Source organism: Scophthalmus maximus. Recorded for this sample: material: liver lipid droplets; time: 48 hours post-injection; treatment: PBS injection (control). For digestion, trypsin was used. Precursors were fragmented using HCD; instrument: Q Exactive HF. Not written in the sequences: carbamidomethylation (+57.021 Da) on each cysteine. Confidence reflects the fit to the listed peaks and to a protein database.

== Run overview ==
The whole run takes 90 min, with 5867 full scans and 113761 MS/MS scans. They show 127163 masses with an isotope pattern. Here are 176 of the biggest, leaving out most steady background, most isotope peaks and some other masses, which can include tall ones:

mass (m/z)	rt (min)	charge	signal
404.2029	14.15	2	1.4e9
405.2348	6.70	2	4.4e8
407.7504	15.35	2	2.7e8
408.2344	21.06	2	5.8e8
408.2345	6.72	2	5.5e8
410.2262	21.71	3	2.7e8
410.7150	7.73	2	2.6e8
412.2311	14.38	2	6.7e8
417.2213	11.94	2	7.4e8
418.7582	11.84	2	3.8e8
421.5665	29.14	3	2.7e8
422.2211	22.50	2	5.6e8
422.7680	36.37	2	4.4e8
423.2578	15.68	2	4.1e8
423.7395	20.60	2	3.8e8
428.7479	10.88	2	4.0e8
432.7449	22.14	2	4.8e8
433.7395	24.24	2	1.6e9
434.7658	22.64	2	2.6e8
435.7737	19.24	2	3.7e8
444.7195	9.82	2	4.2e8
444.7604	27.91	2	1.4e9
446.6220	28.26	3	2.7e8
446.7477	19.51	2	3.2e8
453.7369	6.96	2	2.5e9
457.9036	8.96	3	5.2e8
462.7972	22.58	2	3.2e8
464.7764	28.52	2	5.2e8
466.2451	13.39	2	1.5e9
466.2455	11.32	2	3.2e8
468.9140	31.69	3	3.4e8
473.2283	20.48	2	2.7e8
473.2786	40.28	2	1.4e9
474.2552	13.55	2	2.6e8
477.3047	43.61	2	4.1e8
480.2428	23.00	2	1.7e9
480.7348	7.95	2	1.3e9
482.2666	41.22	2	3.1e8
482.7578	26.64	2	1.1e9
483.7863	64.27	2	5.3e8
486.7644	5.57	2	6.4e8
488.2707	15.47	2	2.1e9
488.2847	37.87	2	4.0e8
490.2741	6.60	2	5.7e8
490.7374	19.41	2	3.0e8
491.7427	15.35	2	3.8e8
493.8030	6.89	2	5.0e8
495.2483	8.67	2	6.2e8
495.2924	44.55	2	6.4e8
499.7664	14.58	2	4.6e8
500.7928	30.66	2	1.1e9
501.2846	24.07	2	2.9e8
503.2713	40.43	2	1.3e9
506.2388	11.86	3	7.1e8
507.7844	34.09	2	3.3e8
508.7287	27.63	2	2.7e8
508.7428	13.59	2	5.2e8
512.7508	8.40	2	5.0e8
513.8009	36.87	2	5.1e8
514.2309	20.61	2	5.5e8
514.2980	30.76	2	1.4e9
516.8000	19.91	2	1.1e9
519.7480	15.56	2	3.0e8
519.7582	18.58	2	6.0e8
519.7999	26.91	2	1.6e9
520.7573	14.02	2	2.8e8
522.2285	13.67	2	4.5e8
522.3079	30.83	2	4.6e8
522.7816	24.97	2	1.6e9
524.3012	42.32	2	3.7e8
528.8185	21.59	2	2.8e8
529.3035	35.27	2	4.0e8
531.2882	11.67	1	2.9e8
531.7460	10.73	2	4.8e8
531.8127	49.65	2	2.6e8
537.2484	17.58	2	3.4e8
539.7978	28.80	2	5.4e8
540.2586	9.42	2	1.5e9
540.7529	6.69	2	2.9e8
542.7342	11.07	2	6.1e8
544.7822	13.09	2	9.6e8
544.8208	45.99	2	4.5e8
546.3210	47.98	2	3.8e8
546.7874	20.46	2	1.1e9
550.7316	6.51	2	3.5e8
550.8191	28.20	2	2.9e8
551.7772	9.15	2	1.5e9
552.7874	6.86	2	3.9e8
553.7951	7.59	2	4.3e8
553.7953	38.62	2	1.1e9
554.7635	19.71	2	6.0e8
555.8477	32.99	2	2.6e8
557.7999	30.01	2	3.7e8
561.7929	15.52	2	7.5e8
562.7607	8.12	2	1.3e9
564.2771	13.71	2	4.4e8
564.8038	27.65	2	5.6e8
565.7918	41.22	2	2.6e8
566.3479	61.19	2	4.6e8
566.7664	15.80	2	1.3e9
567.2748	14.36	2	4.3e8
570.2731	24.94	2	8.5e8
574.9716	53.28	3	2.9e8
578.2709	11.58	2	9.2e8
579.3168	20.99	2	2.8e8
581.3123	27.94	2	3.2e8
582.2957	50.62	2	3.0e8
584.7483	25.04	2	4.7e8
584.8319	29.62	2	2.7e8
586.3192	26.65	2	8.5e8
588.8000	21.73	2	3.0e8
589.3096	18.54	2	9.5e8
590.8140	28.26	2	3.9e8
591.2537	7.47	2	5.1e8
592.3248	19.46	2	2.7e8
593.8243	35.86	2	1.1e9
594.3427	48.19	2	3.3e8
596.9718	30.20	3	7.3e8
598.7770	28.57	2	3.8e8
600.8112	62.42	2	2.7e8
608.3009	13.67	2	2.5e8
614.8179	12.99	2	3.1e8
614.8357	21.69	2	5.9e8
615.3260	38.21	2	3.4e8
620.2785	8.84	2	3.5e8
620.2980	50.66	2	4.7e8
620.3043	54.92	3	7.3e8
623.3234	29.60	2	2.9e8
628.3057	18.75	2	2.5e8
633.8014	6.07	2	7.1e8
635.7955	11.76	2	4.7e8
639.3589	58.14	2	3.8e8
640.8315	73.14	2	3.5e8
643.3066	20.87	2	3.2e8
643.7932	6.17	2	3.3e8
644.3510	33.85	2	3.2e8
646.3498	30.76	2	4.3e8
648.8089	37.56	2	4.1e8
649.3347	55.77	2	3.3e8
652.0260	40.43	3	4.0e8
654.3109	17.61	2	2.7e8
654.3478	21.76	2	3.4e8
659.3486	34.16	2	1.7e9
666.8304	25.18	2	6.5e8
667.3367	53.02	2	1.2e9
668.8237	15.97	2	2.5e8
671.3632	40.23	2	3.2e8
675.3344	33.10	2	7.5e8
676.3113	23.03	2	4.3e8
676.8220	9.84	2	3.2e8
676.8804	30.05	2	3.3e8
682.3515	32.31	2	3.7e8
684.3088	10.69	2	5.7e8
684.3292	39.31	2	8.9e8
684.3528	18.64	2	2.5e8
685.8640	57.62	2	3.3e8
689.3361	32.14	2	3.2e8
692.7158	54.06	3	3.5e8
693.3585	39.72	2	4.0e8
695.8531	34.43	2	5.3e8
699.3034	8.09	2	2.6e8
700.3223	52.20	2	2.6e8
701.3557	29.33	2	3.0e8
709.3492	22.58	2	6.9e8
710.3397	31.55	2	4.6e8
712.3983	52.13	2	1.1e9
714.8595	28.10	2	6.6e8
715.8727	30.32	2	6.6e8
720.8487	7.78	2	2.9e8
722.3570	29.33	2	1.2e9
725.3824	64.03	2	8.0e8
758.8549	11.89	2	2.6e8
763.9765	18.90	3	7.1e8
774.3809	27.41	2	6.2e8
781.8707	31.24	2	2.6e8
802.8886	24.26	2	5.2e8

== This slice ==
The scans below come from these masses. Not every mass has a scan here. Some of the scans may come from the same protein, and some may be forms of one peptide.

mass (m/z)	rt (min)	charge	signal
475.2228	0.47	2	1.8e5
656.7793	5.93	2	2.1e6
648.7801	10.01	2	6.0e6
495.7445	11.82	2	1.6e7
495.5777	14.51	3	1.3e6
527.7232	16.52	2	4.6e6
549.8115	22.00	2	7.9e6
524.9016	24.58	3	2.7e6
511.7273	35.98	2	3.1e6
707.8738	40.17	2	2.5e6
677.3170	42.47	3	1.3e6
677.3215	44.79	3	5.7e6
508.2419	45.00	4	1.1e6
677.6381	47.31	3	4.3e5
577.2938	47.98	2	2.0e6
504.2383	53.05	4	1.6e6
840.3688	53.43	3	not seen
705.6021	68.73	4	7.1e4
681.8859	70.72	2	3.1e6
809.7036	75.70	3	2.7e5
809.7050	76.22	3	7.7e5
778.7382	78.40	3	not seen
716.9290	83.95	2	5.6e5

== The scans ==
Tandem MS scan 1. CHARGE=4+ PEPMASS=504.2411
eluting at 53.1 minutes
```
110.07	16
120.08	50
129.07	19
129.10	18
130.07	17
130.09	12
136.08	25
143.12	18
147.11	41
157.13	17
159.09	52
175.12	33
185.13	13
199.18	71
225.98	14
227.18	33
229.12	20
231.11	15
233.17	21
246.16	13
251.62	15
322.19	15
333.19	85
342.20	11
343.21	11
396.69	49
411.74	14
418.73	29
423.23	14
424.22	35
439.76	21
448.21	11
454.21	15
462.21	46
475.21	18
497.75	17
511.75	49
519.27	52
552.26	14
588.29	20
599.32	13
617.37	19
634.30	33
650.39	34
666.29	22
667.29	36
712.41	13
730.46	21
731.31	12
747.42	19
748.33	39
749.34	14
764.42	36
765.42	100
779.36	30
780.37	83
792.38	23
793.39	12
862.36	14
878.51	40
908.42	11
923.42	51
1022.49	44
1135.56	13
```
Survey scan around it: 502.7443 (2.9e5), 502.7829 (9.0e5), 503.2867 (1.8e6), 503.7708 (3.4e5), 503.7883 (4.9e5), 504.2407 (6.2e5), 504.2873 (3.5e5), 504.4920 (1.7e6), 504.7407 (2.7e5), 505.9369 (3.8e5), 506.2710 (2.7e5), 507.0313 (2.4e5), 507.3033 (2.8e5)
Proposed peptides: {"AHEHIFGMVLMNDWSAR": "99%"}
Fragment ions:
110.07  Imm-H
120.08  Imm-F
159.09  Imm-W
175.12  y1
246.16  y2
251.62  y4-NH3(2+)
333.19  y3
396.69  b7(2+)
462.21  b8(2+)
475.21  b4
511.75  b9(2+)
519.27  y4
588.29  b5
634.30  y5
731.31  y6-NH3
792.38  b7
923.42  b8
1022.49  b9
1135.56  b10

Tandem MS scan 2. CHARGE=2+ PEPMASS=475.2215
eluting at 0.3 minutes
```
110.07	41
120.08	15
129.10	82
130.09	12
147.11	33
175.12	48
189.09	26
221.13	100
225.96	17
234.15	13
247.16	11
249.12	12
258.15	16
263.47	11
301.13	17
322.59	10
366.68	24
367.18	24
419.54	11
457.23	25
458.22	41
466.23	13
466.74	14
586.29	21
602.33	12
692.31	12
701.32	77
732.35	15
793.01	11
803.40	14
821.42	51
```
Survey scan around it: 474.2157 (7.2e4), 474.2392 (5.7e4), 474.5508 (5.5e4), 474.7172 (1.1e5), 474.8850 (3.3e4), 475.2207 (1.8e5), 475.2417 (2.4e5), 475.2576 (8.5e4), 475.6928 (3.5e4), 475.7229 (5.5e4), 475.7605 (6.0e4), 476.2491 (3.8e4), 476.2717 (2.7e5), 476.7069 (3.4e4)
Proposed peptides: unidentified

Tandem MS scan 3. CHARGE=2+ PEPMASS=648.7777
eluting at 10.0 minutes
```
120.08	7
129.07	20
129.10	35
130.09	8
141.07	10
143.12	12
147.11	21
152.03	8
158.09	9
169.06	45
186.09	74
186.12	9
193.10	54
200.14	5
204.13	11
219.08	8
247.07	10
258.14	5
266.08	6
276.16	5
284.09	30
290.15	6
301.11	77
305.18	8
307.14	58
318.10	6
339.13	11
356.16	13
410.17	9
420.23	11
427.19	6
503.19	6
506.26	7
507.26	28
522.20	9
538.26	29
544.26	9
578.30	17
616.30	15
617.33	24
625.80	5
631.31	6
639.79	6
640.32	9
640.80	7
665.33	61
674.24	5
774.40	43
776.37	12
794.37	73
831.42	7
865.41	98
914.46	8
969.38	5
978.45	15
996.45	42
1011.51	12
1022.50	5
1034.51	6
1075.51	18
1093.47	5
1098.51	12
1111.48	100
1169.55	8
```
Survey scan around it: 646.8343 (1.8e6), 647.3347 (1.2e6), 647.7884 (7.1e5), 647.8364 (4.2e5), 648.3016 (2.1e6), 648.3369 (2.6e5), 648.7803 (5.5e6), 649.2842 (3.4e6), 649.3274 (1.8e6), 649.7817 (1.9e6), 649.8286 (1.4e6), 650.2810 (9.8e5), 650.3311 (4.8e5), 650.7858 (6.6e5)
Proposed peptides: {"GQDMAESASICK": "90%"}
Fragment ions:
129.10  y1-H2O
130.09  y1-NH3
147.11  y1
158.09  a2
169.06  b2-NH3
186.09  b2
219.08  int(DM-CO)
247.07  int(DM)
284.09  b3-NH3
301.11  b3
307.14  y2
420.23  y3
503.19  b5
507.26  y4
578.30  y5
665.33  y6
776.37  y7-H2O
794.37  y7
865.41  y8
996.45  y9
1093.47  y10-H2O
1111.48  y10

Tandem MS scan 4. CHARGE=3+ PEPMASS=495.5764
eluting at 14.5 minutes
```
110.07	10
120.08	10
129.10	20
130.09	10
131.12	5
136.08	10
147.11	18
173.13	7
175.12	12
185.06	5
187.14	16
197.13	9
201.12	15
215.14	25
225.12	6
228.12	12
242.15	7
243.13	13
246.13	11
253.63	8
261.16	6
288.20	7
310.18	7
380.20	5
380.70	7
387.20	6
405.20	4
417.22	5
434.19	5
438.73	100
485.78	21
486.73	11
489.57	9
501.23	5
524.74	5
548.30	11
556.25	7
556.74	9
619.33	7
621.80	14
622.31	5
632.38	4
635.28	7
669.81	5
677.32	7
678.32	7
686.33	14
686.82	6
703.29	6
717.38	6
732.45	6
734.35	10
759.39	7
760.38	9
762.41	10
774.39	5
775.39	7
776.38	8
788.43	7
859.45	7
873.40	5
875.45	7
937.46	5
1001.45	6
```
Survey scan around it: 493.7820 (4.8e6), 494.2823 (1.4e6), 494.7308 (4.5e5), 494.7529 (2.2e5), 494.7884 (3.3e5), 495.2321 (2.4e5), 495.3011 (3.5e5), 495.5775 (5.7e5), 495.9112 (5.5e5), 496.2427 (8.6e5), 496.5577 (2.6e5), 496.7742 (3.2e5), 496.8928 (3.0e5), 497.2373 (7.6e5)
Proposed peptides: {"IELQQAVDHM[Oxidation]ER": "85%"}
Fragment ions:
110.07  Imm-H
175.12  y1
215.14  a2
225.12  b2-H2O
243.13  b2
387.20  y3-CH4SO
489.57  p-H2O(3+)
501.23  y8(2+)
556.25  y9-H2O(2+)
556.74  y9-NH3(2+)
621.80  y10(2+)
677.32  y11-H2O(2+)
686.33  y11(2+)
703.29  y5
873.40  y7
937.46  y8-CH4SO
1001.45  y8

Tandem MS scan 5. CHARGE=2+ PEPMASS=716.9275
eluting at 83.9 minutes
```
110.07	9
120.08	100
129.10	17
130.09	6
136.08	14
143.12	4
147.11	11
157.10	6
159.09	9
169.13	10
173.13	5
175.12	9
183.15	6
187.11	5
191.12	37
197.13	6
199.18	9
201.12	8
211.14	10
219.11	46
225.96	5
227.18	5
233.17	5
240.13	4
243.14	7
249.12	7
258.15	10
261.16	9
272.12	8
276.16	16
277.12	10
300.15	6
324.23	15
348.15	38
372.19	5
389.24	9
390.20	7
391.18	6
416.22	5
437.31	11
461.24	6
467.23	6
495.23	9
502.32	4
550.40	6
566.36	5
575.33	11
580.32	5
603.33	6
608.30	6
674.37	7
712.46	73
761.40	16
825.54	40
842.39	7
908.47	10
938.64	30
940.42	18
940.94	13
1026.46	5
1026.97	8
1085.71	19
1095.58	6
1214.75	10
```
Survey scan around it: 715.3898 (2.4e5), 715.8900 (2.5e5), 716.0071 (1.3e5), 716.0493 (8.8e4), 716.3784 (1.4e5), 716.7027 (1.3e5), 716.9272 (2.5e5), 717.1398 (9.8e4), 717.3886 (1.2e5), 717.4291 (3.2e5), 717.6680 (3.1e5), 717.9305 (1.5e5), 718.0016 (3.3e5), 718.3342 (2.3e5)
Proposed peptides: {"FAEFLLPLIIEK": "99%"}
Fragment ions:
120.08  Imm-F
129.10  y1-H2O
130.09  y1-NH3
147.11  y1
183.15  int(LP-CO)
191.12  a2
199.18  int(LL-CO)
211.14  int(LP)
219.11  b2
227.18  int(LL)
233.17  int(FL-CO)
243.14  int(IE)
249.12  int(EF-CO)
258.15  y2-H2O
261.16  int(FL)
276.16  y2
277.12  int(EF)
324.23  int(LLP)
348.15  b3
372.19  int(EFL-H2O)
389.24  y3
390.20  int(EFL)
437.31  int(LLPL)
461.24  int(AEFL)
495.23  b4
502.32  y4
566.36  int(PLIIE)
712.46  y6
825.54  y7
938.64  y8
1085.71  y9
1214.75  y10

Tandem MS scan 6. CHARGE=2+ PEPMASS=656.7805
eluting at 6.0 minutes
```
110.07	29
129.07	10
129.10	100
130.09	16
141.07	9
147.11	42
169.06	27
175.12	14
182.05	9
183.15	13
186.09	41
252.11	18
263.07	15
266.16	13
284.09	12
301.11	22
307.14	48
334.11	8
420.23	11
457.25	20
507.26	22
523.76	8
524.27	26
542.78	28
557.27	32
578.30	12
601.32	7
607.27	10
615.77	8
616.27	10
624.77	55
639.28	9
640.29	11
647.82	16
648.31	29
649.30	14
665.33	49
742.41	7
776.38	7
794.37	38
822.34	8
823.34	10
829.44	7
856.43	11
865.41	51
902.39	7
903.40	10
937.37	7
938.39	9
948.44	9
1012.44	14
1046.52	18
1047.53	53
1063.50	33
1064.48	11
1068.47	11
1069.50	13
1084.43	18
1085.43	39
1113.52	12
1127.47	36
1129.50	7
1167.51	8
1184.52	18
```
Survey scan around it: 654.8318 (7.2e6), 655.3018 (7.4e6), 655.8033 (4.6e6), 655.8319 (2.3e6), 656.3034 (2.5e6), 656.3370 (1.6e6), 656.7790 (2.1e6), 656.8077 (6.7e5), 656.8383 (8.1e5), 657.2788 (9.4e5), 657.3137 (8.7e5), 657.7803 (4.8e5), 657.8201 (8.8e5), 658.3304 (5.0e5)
Relative to scan 3, the neutral mass is about 16.01 Da heavier. Shared peaks include that scan's y1, y2, y3, y4, y5, y6, y7 and y8. Shifted by that mass: that scan's y9 to 1012.44, y10 to 1127.47.
Proposed peptides: {"GQDM[Oxidation]AESASICK": "99%"}
Fragment ions:
129.10  y1-H2O
130.09  y1-NH3
147.11  y1
169.06  b2-NH3
186.09  b2
284.09  b3-NH3
301.11  b3
307.14  y2
334.11  int(DM[Oxidation]A)
420.23  y3
507.26  y4
578.30  y5
665.33  y6
794.37  y7
865.41  y8
1012.44  y9
1127.47  y10

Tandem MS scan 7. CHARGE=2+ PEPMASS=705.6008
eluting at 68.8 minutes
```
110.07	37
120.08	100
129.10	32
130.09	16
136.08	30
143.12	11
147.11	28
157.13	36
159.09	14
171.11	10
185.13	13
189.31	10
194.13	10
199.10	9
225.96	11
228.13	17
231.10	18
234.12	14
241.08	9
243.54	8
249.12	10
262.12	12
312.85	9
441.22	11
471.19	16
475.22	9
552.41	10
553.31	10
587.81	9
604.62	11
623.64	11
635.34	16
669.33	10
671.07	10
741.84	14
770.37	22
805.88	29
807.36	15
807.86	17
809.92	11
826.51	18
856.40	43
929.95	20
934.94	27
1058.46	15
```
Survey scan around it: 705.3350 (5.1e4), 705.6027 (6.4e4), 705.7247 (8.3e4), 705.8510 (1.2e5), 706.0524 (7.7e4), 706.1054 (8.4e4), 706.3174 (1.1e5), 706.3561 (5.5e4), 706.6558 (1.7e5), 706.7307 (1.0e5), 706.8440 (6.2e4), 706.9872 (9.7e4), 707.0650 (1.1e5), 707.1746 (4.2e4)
Proposed peptides: no confident match

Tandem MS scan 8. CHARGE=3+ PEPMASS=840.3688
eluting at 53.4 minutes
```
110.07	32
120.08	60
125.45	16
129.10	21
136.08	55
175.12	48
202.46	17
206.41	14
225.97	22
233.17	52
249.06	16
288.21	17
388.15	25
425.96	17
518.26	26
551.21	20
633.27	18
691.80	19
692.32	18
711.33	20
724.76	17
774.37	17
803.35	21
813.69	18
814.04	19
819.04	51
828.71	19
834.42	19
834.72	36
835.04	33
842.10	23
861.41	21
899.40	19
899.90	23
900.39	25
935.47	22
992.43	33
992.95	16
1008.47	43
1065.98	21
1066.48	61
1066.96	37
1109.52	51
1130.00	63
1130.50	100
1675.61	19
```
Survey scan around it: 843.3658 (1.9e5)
Proposed peptides: {"[Gln->pyro-Glu]-QFEYLNHM[Oxidation]NPHTFEVDDLDR": "90%"}
Fragment ions:
110.07  Imm-H
120.08  Imm-F
136.08  Imm-Y
175.12  y1
388.15  b3
518.26  y4
551.21  b4
633.27  y5
711.33  y17(3+)
819.04  p-CH4SO(3+)
861.41  y7
992.43  b16-H2O(2+)
1008.47  y8
1066.48  y17(2+)
1109.52  y9

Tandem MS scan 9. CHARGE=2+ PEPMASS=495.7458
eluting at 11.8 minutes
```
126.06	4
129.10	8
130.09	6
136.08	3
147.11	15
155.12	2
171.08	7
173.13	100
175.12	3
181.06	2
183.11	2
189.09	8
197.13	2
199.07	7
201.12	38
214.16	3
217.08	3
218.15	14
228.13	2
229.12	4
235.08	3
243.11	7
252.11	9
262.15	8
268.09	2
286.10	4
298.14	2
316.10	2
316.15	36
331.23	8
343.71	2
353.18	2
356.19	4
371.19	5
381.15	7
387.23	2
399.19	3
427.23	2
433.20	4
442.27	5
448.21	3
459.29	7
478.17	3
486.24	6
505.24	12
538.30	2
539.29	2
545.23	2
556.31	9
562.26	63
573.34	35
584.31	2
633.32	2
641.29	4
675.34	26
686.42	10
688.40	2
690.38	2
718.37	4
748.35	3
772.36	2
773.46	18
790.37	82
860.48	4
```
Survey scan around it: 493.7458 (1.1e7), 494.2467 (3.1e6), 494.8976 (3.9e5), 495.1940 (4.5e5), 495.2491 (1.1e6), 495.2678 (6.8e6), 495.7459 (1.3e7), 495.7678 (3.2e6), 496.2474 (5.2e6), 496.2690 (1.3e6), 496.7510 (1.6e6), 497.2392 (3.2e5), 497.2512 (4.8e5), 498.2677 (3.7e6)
Proposed peptides: {"SIDLGGGESR": "99%"}
Fragment ions:
173.13  a2
175.12  y1
183.11  b2-H2O
189.09  int(ES-CO)
199.07  int(ES-H2O)
201.12  b2
217.08  int(ES)
228.13  int(LGG)
229.12  int(ID)
262.15  y2
298.14  b3-H2O
316.15  b3
448.21  y4
505.24  y5
545.23  y6-NH3
562.26  y6
675.34  y7
772.36  y8-H2O
790.37  y8

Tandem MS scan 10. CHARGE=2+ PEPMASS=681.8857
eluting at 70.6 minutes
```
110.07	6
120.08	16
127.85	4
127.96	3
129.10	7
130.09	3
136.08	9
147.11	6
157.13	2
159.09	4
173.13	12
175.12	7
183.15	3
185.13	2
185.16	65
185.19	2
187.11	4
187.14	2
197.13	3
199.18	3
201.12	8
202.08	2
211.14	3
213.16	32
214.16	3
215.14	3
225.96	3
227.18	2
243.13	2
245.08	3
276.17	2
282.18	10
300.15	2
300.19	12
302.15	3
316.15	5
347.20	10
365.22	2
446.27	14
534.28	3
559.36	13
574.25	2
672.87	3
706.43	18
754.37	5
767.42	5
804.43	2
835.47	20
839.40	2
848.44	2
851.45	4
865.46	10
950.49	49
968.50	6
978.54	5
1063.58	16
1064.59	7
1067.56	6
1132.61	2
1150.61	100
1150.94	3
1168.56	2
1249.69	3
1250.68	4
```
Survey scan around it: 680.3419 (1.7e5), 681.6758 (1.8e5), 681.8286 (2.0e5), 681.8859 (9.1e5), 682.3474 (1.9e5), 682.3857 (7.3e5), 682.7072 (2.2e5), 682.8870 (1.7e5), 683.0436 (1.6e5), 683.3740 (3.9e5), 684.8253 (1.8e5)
Proposed peptides: {"LVSLDEFLVATR": "99%"}
Fragment ions:
120.08  Imm-F
173.13  int(SL-CO)
175.12  y1
185.16  a2
187.11  int(VS)
201.12  int(SL)
213.16  b2
214.16  b2 13C
245.08  int(DE)
276.17  y2
282.18  b3-H2O
300.19  b3
316.15  int(SLD)
347.20  y3
446.27  y4
559.36  y5
706.43  y6
804.43  b7
835.47  y7
950.49  y8
1063.58  y9
1132.61  y10-H2O
1150.61  y10
1249.69  y11

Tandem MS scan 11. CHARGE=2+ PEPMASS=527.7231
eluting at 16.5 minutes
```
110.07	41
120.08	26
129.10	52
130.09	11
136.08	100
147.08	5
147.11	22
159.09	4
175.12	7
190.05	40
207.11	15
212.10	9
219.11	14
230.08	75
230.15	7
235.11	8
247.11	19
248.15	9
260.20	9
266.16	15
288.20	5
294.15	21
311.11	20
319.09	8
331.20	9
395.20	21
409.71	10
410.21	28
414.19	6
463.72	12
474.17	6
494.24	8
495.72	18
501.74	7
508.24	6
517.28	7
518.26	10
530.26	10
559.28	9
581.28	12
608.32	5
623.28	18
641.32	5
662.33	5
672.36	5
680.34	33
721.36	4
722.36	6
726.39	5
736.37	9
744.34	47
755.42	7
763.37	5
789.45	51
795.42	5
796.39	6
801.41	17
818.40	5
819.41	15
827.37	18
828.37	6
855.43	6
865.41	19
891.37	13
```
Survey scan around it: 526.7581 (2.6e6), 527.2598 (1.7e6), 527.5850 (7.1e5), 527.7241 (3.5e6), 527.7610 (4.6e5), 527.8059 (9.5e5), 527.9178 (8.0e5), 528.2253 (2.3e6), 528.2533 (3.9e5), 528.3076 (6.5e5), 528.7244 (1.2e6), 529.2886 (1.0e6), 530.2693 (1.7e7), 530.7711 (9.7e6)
Proposed peptides: {"YM[Oxidation]YWTM[Oxidation]K": "99%"}
Fragment ions:
129.10  y1-H2O
130.09  y1-NH3
136.08  Imm-Y
147.11  y1
159.09  Imm-W
230.15  y2-CH4SO
247.11  b2-CH4SO
294.15  y2
311.11  b2
331.20  y3-CH4SO
395.20  y3
474.17  b3
495.72  p-CH4SO(2+)
517.28  y4-CH4SO
581.28  y4
680.34  y5-CH4SO
744.34  y5
827.37  y6-CH4SO
891.37  y6

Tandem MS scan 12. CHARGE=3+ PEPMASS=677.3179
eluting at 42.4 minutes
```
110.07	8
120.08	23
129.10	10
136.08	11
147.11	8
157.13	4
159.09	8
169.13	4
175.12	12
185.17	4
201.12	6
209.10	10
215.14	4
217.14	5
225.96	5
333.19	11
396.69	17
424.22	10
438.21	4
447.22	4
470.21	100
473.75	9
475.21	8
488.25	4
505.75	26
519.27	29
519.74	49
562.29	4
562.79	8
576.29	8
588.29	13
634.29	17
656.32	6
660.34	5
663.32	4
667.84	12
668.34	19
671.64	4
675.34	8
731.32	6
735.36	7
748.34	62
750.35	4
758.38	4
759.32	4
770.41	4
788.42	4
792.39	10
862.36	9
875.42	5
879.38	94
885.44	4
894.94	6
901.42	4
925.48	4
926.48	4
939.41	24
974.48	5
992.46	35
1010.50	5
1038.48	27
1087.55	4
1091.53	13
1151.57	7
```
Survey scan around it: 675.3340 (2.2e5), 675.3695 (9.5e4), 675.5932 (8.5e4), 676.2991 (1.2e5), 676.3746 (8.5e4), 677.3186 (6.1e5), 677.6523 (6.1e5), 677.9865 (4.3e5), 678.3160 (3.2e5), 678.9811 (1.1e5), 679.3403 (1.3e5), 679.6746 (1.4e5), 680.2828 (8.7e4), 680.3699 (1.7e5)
Relative to scan 1, this peptide measures about 16.00 Da heavier. Shared peaks include that scan's b4, b5, b7, b7(2+), y1, y3, y4 and y5. Moved by the same mass, divided by the ion's charge: that scan's b8 to 939.41, b8(2+) to 470.21, b9 to 1038.48, b9(2+) to 519.74, b10 to 1151.57.
Proposed peptides: {"AHEHIFGM[Oxidation]VLMNDWSAR": "99%"}
Fragment ions:
110.07  Imm-H
120.08  Imm-F
159.09  Imm-W
175.12  y1
209.10  b2
333.19  y3
396.69  b7(2+)
470.21  b8(2+)
475.21  b4
519.27  y4
519.74  b9(2+)
576.29  b10(2+)
588.29  b5
634.29  y5
671.64  p-NH3(3+)
731.32  y6-NH3
735.36  b6
748.34  y6
792.39  b7
862.36  y7-NH3
875.42  b8-CH4SO
879.38  y7
939.41  b8
974.48  b9-CH4SO
992.46  y8
1038.48  b9
1091.53  y9
1151.57  b10

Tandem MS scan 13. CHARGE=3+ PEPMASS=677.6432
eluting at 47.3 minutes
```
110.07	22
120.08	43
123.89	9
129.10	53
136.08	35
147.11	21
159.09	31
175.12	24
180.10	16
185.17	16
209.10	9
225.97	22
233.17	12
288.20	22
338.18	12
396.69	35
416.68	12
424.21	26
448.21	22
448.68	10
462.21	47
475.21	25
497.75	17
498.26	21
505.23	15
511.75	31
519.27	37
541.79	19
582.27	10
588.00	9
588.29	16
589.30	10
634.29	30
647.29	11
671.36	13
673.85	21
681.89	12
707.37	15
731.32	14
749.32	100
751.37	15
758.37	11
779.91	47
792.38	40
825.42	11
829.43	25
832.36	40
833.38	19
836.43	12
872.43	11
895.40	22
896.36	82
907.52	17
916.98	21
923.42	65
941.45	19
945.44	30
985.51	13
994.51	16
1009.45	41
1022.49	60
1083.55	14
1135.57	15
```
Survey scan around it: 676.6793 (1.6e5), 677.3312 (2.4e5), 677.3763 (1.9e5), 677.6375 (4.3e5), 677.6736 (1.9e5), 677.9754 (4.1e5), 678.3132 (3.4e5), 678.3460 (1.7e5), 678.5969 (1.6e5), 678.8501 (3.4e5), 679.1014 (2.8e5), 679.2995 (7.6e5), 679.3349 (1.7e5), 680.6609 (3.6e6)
Compared with scan 12, this peptide measures about 0.98 Da heavier. The peaks in common include scan 12's b2, b4, b5, b7, b7(2+), y1, y4 and y5. Moved by the same mass: that scan's y6 to 749.32.
Proposed peptides: {"AHEHIFGMVLM[Oxidation]N[Deamidated]DWSAR": "99%"}
Fragment ions:
110.07  Imm-H
120.08  Imm-F
159.09  Imm-W
175.12  y1
209.10  b2
396.69  b7(2+)
416.68  y7-CH4SO(2+)
448.68  y7(2+)
462.21  b8(2+)
475.21  b4
511.75  b9(2+)
519.27  y4
588.29  b5
634.29  y5
749.32  y6
792.38  b7
832.36  y7-CH4SO
896.36  y7
923.42  b8
945.44  y8-CH4SO
1009.45  y8
1022.49  b9
1135.57  b10

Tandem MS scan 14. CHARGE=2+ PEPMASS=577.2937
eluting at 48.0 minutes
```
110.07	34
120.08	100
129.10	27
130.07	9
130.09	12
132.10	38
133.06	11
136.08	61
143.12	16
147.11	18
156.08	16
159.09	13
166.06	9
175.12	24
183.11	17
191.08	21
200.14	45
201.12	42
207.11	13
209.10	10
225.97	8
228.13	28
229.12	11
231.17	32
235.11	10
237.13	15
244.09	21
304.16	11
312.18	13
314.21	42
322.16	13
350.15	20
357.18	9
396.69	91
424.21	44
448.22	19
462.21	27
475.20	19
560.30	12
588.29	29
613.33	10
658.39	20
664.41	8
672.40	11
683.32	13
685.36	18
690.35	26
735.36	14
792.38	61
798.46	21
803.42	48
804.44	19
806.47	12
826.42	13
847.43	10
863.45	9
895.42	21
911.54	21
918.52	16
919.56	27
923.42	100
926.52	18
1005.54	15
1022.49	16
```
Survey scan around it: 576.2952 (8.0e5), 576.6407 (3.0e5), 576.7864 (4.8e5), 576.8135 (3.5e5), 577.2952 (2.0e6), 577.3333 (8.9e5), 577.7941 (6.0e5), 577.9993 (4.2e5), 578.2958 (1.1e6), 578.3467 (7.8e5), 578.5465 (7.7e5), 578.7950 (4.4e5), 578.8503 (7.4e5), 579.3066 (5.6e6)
Compared with scan 1, this peptide measures about 860.36 Da lighter. Recurring here: scan 1's b4, b5, b7, b7(2+), b8, b8(2+) and b9.
Proposed peptides: {"AHEHIFGMVL": "99%"}
Fragment ions:
110.07  Imm-H
120.08  Imm-F
132.10  y1
209.10  b2
231.17  y2
396.69  b7(2+)
462.21  b8(2+)
475.20  b4
560.30  a5
588.29  b5
735.36  b6
792.38  b7
895.42  a8
923.42  b8
1022.49  b9

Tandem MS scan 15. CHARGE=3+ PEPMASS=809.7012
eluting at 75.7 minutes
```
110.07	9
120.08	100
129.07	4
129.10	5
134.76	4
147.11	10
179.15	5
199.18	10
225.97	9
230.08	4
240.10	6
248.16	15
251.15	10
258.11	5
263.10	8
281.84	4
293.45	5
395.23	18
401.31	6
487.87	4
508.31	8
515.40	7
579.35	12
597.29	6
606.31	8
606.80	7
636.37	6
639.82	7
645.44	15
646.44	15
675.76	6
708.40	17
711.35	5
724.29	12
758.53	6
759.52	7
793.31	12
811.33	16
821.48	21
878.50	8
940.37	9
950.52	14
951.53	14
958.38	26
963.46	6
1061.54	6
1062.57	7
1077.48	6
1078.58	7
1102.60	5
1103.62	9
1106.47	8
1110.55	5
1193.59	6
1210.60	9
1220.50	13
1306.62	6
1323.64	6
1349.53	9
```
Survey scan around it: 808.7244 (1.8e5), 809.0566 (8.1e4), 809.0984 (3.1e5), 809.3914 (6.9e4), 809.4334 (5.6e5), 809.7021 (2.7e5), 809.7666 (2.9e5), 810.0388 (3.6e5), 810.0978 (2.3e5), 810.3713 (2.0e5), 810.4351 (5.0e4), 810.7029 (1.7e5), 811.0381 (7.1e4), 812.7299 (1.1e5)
Proposed peptides: {"LHDAN[Deamidated]GDSFFDEQELEALFTK": "90%"}
Fragment ions:
110.07  Imm-H
120.08  Imm-F
129.10  y1-H2O
147.11  y1
240.10  int(EQ-H2O)
248.16  y2
251.15  b2
258.11  int(EQ)
263.10  int(FD)
395.23  y3
508.31  y4
579.35  y5
708.40  y6
724.29  b7
793.31  b8-H2O
811.33  b8
821.48  y7
940.37  b9-H2O
950.52  y8
951.53  y8 13C
958.38  b9
1061.54  y9-NH3
1078.58  y9
1220.50  b11
1349.53  b12

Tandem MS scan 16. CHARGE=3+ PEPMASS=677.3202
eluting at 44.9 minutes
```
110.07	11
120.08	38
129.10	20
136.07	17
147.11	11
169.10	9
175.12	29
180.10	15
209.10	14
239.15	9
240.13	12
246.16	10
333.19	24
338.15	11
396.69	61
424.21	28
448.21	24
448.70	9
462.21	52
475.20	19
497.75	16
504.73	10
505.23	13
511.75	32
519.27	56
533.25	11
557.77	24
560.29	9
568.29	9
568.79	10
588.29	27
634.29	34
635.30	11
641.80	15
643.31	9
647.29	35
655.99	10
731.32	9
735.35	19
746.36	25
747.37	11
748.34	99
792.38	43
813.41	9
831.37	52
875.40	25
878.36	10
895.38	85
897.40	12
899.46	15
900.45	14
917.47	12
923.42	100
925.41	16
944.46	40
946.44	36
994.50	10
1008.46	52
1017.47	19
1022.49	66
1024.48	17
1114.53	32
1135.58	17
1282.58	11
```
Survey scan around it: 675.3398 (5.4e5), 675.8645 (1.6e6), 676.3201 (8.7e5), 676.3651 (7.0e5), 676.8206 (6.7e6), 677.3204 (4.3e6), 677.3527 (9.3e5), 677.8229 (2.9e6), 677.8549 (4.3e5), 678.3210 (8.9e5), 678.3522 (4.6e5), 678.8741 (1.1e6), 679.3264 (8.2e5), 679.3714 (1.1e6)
Same precursor as scan 12, but 3 min later. A modification may sit on another residue here, which would move the fragments between the two sites. Recurring here: scan 12's b6, b7, b7(2+), y1, y3, y4, y5 and y6.
Proposed peptides: {"AHEHIFGMVLM[Oxidation]NDWSAR": "99%"}
Fragment ions:
110.07  Imm-H
120.08  Imm-F
175.12  y1
209.10  b2
246.16  y2
333.19  y3
338.15  b3
396.69  b7(2+)
462.21  b8(2+)
475.20  b4
504.73  y8(2+)
511.75  b9(2+)
519.27  y4
560.29  a5
568.29  b10(2+)
568.79  b10(2+) 13C
588.29  b5
634.29  y5
655.99  p-CH4SO(3+)
735.35  b6
748.34  y6
792.38  b7
831.37  y7-CH4SO
878.36  y7-NH3
895.38  y7
923.42  b8
944.46  y8-CH4SO
994.50  a9
1008.46  y8
1022.49  b9
1135.58  b10

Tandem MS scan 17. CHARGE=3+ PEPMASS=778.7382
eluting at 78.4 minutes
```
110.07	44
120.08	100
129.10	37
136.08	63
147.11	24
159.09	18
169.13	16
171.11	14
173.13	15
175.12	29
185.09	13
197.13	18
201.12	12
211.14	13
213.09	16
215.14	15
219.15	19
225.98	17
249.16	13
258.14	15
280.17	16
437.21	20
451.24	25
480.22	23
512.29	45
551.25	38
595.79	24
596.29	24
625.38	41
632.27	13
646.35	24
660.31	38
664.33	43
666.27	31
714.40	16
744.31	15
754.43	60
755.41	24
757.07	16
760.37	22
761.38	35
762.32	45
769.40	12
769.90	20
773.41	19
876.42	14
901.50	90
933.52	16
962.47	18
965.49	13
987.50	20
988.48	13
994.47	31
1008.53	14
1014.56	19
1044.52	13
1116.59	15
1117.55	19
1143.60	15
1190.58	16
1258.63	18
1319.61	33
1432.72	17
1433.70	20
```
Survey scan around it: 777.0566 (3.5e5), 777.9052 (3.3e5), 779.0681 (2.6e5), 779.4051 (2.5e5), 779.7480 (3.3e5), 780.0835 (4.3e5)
Proposed peptides: not identified

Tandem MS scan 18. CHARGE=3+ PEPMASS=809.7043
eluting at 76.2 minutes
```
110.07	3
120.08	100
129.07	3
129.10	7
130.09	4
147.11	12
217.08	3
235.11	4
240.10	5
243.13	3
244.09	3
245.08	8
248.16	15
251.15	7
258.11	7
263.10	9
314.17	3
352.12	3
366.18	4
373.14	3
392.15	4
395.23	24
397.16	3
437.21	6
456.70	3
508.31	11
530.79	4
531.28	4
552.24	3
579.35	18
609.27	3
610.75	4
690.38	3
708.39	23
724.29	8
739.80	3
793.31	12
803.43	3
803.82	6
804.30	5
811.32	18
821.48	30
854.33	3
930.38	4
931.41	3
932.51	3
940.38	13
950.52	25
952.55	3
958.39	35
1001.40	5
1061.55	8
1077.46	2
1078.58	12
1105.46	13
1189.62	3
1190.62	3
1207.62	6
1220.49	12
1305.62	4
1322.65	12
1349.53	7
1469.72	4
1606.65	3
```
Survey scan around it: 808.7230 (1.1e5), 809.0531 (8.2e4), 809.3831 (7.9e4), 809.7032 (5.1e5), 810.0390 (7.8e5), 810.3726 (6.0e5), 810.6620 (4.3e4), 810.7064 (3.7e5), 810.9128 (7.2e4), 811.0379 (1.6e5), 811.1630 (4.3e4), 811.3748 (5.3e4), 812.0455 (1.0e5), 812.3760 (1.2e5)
The same precursor as scan 15 and at about the same time. Recurring here: that scan's y2, y3, y4, y5, y6, y7, y8 and y9.
Proposed peptides: {"LHDAN[Deamidated]GDSFFDEQELEALFTK": "98%"}
Fragment ions:
110.07  Imm-H
120.08  Imm-F
129.10  y1-H2O
130.09  y1-NH3
147.11  y1
217.08  int(DE-CO)
235.11  int(SF)
240.10  int(EQ-H2O)
243.13  int(EL)
244.09  int(AN[Deamidated]G)
245.08  int(DE)
248.16  y2
251.15  b2
258.11  int(EQ)
263.10  int(FD)
314.17  int(LEA)
366.18  b3
373.14  int(DEQ)
392.15  int(FDE)
395.23  y3
397.16  b8-H2O(2+)
437.21  b4
508.31  y4
530.79  y9-H2O(2+)
531.28  y9-NH3(2+)
552.24  b5
579.35  y5
609.27  b6
610.75  b11(2+)
690.38  y6-H2O
708.39  y6
724.29  b7
793.31  b8-H2O
803.82  b14(2+)
811.32  b8
821.48  y7
932.51  y8-H2O
940.38  b9-H2O
950.52  y8
958.39  b9
1061.55  y9-NH3
1077.46  a10
1078.58  y9
1105.46  b10
1189.62  y10-H2O
1190.62  y10-H2O 13C
1207.62  y10
1220.49  b11
1305.62  y11-NH3
1322.65  y11
1349.53  b12
1469.72  y12

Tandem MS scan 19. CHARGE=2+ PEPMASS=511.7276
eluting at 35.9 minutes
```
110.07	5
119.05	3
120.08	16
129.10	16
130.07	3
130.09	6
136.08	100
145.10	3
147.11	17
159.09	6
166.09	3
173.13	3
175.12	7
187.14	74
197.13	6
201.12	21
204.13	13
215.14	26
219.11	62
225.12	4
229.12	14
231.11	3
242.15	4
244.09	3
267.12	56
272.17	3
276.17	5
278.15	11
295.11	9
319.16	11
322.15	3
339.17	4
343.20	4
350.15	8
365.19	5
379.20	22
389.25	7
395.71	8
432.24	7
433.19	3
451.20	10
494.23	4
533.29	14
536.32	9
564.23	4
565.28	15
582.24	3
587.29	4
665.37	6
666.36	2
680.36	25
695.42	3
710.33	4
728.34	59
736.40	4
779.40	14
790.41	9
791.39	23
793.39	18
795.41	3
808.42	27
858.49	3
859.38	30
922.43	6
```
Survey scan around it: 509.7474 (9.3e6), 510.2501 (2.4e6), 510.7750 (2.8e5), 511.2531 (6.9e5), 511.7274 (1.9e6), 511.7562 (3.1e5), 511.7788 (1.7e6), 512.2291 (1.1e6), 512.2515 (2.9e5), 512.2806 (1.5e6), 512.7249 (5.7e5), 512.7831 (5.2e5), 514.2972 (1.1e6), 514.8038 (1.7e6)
Proposed peptides: {"YMYWTMK": "99%"}
Fragment ions:
129.10  y1-H2O
130.09  y1-NH3
136.08  Imm-Y
147.11  y1
159.09  Imm-W
267.12  a2
278.15  y2
295.11  b2
379.20  y3
433.19  int(YWT-H2O)
451.20  int(YWT)
565.28  y4
582.24  int(MYWT)
710.33  y5-H2O
728.34  y5
859.38  y6
Probably co-isolated: TLQFTLDGK, charge 2, m/z 511.78; its peaks: y2 204.13, b2 215.14, y3 319.16, b3 343.20, y4 432.24, y5 533.29, y6 680.36, y7 808.42

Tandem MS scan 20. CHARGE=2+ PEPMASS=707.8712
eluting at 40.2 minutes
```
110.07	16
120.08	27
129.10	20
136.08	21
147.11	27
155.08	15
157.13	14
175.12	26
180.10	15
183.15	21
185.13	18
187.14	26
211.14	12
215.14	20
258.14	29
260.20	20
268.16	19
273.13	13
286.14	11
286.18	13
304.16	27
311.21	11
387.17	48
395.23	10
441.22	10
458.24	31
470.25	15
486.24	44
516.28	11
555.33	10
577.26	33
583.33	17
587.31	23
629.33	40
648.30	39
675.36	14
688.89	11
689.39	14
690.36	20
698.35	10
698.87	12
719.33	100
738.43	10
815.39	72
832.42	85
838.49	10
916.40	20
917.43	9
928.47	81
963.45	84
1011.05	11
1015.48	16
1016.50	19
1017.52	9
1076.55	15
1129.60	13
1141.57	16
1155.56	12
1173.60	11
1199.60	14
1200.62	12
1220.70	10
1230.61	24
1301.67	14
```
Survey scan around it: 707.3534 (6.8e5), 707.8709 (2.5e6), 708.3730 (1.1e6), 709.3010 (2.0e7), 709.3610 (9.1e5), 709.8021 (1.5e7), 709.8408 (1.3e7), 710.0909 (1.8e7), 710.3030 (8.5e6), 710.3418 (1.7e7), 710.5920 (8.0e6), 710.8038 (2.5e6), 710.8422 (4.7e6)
Proposed peptides: {"IASMRCIHAISR": "35%"}
Fragment ions:
110.07  Imm-H
157.13  a2
175.12  y1
185.13  b2
583.33  y5
698.87  p-H2O(2+)
719.33  b6
815.39  b7-NH3
832.42  b7
1230.61  y10
1301.67  y11

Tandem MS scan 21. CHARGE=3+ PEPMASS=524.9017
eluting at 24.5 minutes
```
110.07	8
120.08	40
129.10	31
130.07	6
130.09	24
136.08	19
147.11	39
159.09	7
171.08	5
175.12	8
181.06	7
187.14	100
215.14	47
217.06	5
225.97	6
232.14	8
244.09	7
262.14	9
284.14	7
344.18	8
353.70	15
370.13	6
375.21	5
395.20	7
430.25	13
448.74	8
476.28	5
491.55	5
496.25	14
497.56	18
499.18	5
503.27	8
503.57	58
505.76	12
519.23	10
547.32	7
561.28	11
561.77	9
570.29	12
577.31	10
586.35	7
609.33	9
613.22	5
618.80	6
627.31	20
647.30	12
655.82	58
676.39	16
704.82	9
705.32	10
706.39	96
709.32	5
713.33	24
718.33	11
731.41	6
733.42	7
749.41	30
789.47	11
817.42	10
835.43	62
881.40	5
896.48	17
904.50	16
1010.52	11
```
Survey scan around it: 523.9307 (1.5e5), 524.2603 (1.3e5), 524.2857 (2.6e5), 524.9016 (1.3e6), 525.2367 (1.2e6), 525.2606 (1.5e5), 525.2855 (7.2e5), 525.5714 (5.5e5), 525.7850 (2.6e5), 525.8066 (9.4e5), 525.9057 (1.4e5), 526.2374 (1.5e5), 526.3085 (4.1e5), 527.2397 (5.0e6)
Proposed peptides: unidentified

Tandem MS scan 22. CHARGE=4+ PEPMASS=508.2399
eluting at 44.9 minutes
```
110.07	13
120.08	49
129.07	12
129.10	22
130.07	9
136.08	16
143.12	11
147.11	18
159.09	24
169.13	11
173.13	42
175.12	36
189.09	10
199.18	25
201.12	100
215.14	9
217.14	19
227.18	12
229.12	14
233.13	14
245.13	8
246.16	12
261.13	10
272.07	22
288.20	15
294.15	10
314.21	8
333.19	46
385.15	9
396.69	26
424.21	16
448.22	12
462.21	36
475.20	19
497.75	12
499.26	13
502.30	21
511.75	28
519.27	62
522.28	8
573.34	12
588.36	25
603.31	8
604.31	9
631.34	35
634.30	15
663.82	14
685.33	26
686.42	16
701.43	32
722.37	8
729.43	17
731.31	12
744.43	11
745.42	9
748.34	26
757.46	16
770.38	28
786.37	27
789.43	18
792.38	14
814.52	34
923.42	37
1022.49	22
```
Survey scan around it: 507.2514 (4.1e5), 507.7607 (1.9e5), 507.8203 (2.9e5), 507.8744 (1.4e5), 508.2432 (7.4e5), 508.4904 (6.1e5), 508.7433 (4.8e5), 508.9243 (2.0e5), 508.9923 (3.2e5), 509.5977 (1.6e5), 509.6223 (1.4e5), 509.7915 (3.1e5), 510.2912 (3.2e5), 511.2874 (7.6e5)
The same neutral mass as scan 12, in a different charge state, but 3 min later. A modification may sit on another residue here, which would move the fragments between the two sites. Shared peaks include scan 12's b4, b7, b7(2+), y1, y3, y4, y5 and y6.
Proposed peptides: {"AHEHIFGMVLM[Oxidation]NDWSAR": "99%"}
Fragment ions:
110.07  Imm-H
120.08  Imm-F
159.09  Imm-W
175.12  y1
246.16  y2
333.19  y3
396.69  b7(2+)
462.21  b8(2+)
475.20  b4
511.75  b9(2+)
519.27  y4
634.30  y5
731.31  y6-NH3
748.34  y6
792.38  b7
923.42  b8
1022.49  b9

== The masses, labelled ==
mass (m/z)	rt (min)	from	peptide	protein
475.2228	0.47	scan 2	no label	-
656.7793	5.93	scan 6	GQDM[Oxidation]AESASICK	FAH
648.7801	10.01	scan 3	GQDMAESASICK	FAH
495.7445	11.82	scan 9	SIDLGGGESR	FAH
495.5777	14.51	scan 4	IELQQAVDHM[Oxidation]ER	EF-hand domain-containing protein (A0A6A4TD69)
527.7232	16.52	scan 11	YM[Oxidation]YWTM[Oxidation]K	FAH
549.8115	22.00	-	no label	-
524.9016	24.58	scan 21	no label	-
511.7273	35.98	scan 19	YMYWTMK	FAH
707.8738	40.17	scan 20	IASMRCIHAISR (only a guess)	mms19, if the peptide is right
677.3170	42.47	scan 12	AHEHIFGM[Oxidation]VLMNDWSAR	FAH
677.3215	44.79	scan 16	AHEHIFGMVLM[Oxidation]NDWSAR	FAH
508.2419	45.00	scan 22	AHEHIFGMVLM[Oxidation]NDWSAR	FAH
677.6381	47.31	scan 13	AHEHIFGMVLM[Oxidation]N[Deamidated]DWSAR	FAH
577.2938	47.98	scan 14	AHEHIFGMVL	FAH
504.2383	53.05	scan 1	AHEHIFGMVLMNDWSAR	FAH
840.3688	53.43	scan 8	[Gln->pyro-Glu]-QFEYLNHM[Oxidation]NPHTFEVDDLDR	EF-hand domain-containing protein (A0A6A4TD69)
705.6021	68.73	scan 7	no label	-
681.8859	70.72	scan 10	LVSLDEFLVATR	EF-hand domain-containing protein (A0A6A4TD69)
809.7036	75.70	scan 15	LHDAN[Deamidated]GDSFFDEQELEALFTK	EF-hand domain-containing protein (A0A6A4TD69)
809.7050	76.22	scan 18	LHDAN[Deamidated]GDSFFDEQELEALFTK	EF-hand domain-containing protein (A0A6A4TD69)
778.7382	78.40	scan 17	no label	-
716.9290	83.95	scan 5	FAEFLLPLIIEK	mms19

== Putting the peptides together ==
- Scans 1, 3, 6, 9, 11, 12, 13, 14, 16, 19 and 22: 5 peptides of Fumarylacetoacetase (FAH, A0A8D3AZB5). These scans cover residues 221-237, 305-316, 347-353 and 398-407 of its 444 residues.
- Scans 4, 8, 10, 15 and 18: 4 peptides of EF-hand domain-containing protein (F2P81_004492, A0A6A4TD69). These scans cover residues 202-221, 316-336, 376-387 and 451-462 of its 547 residues.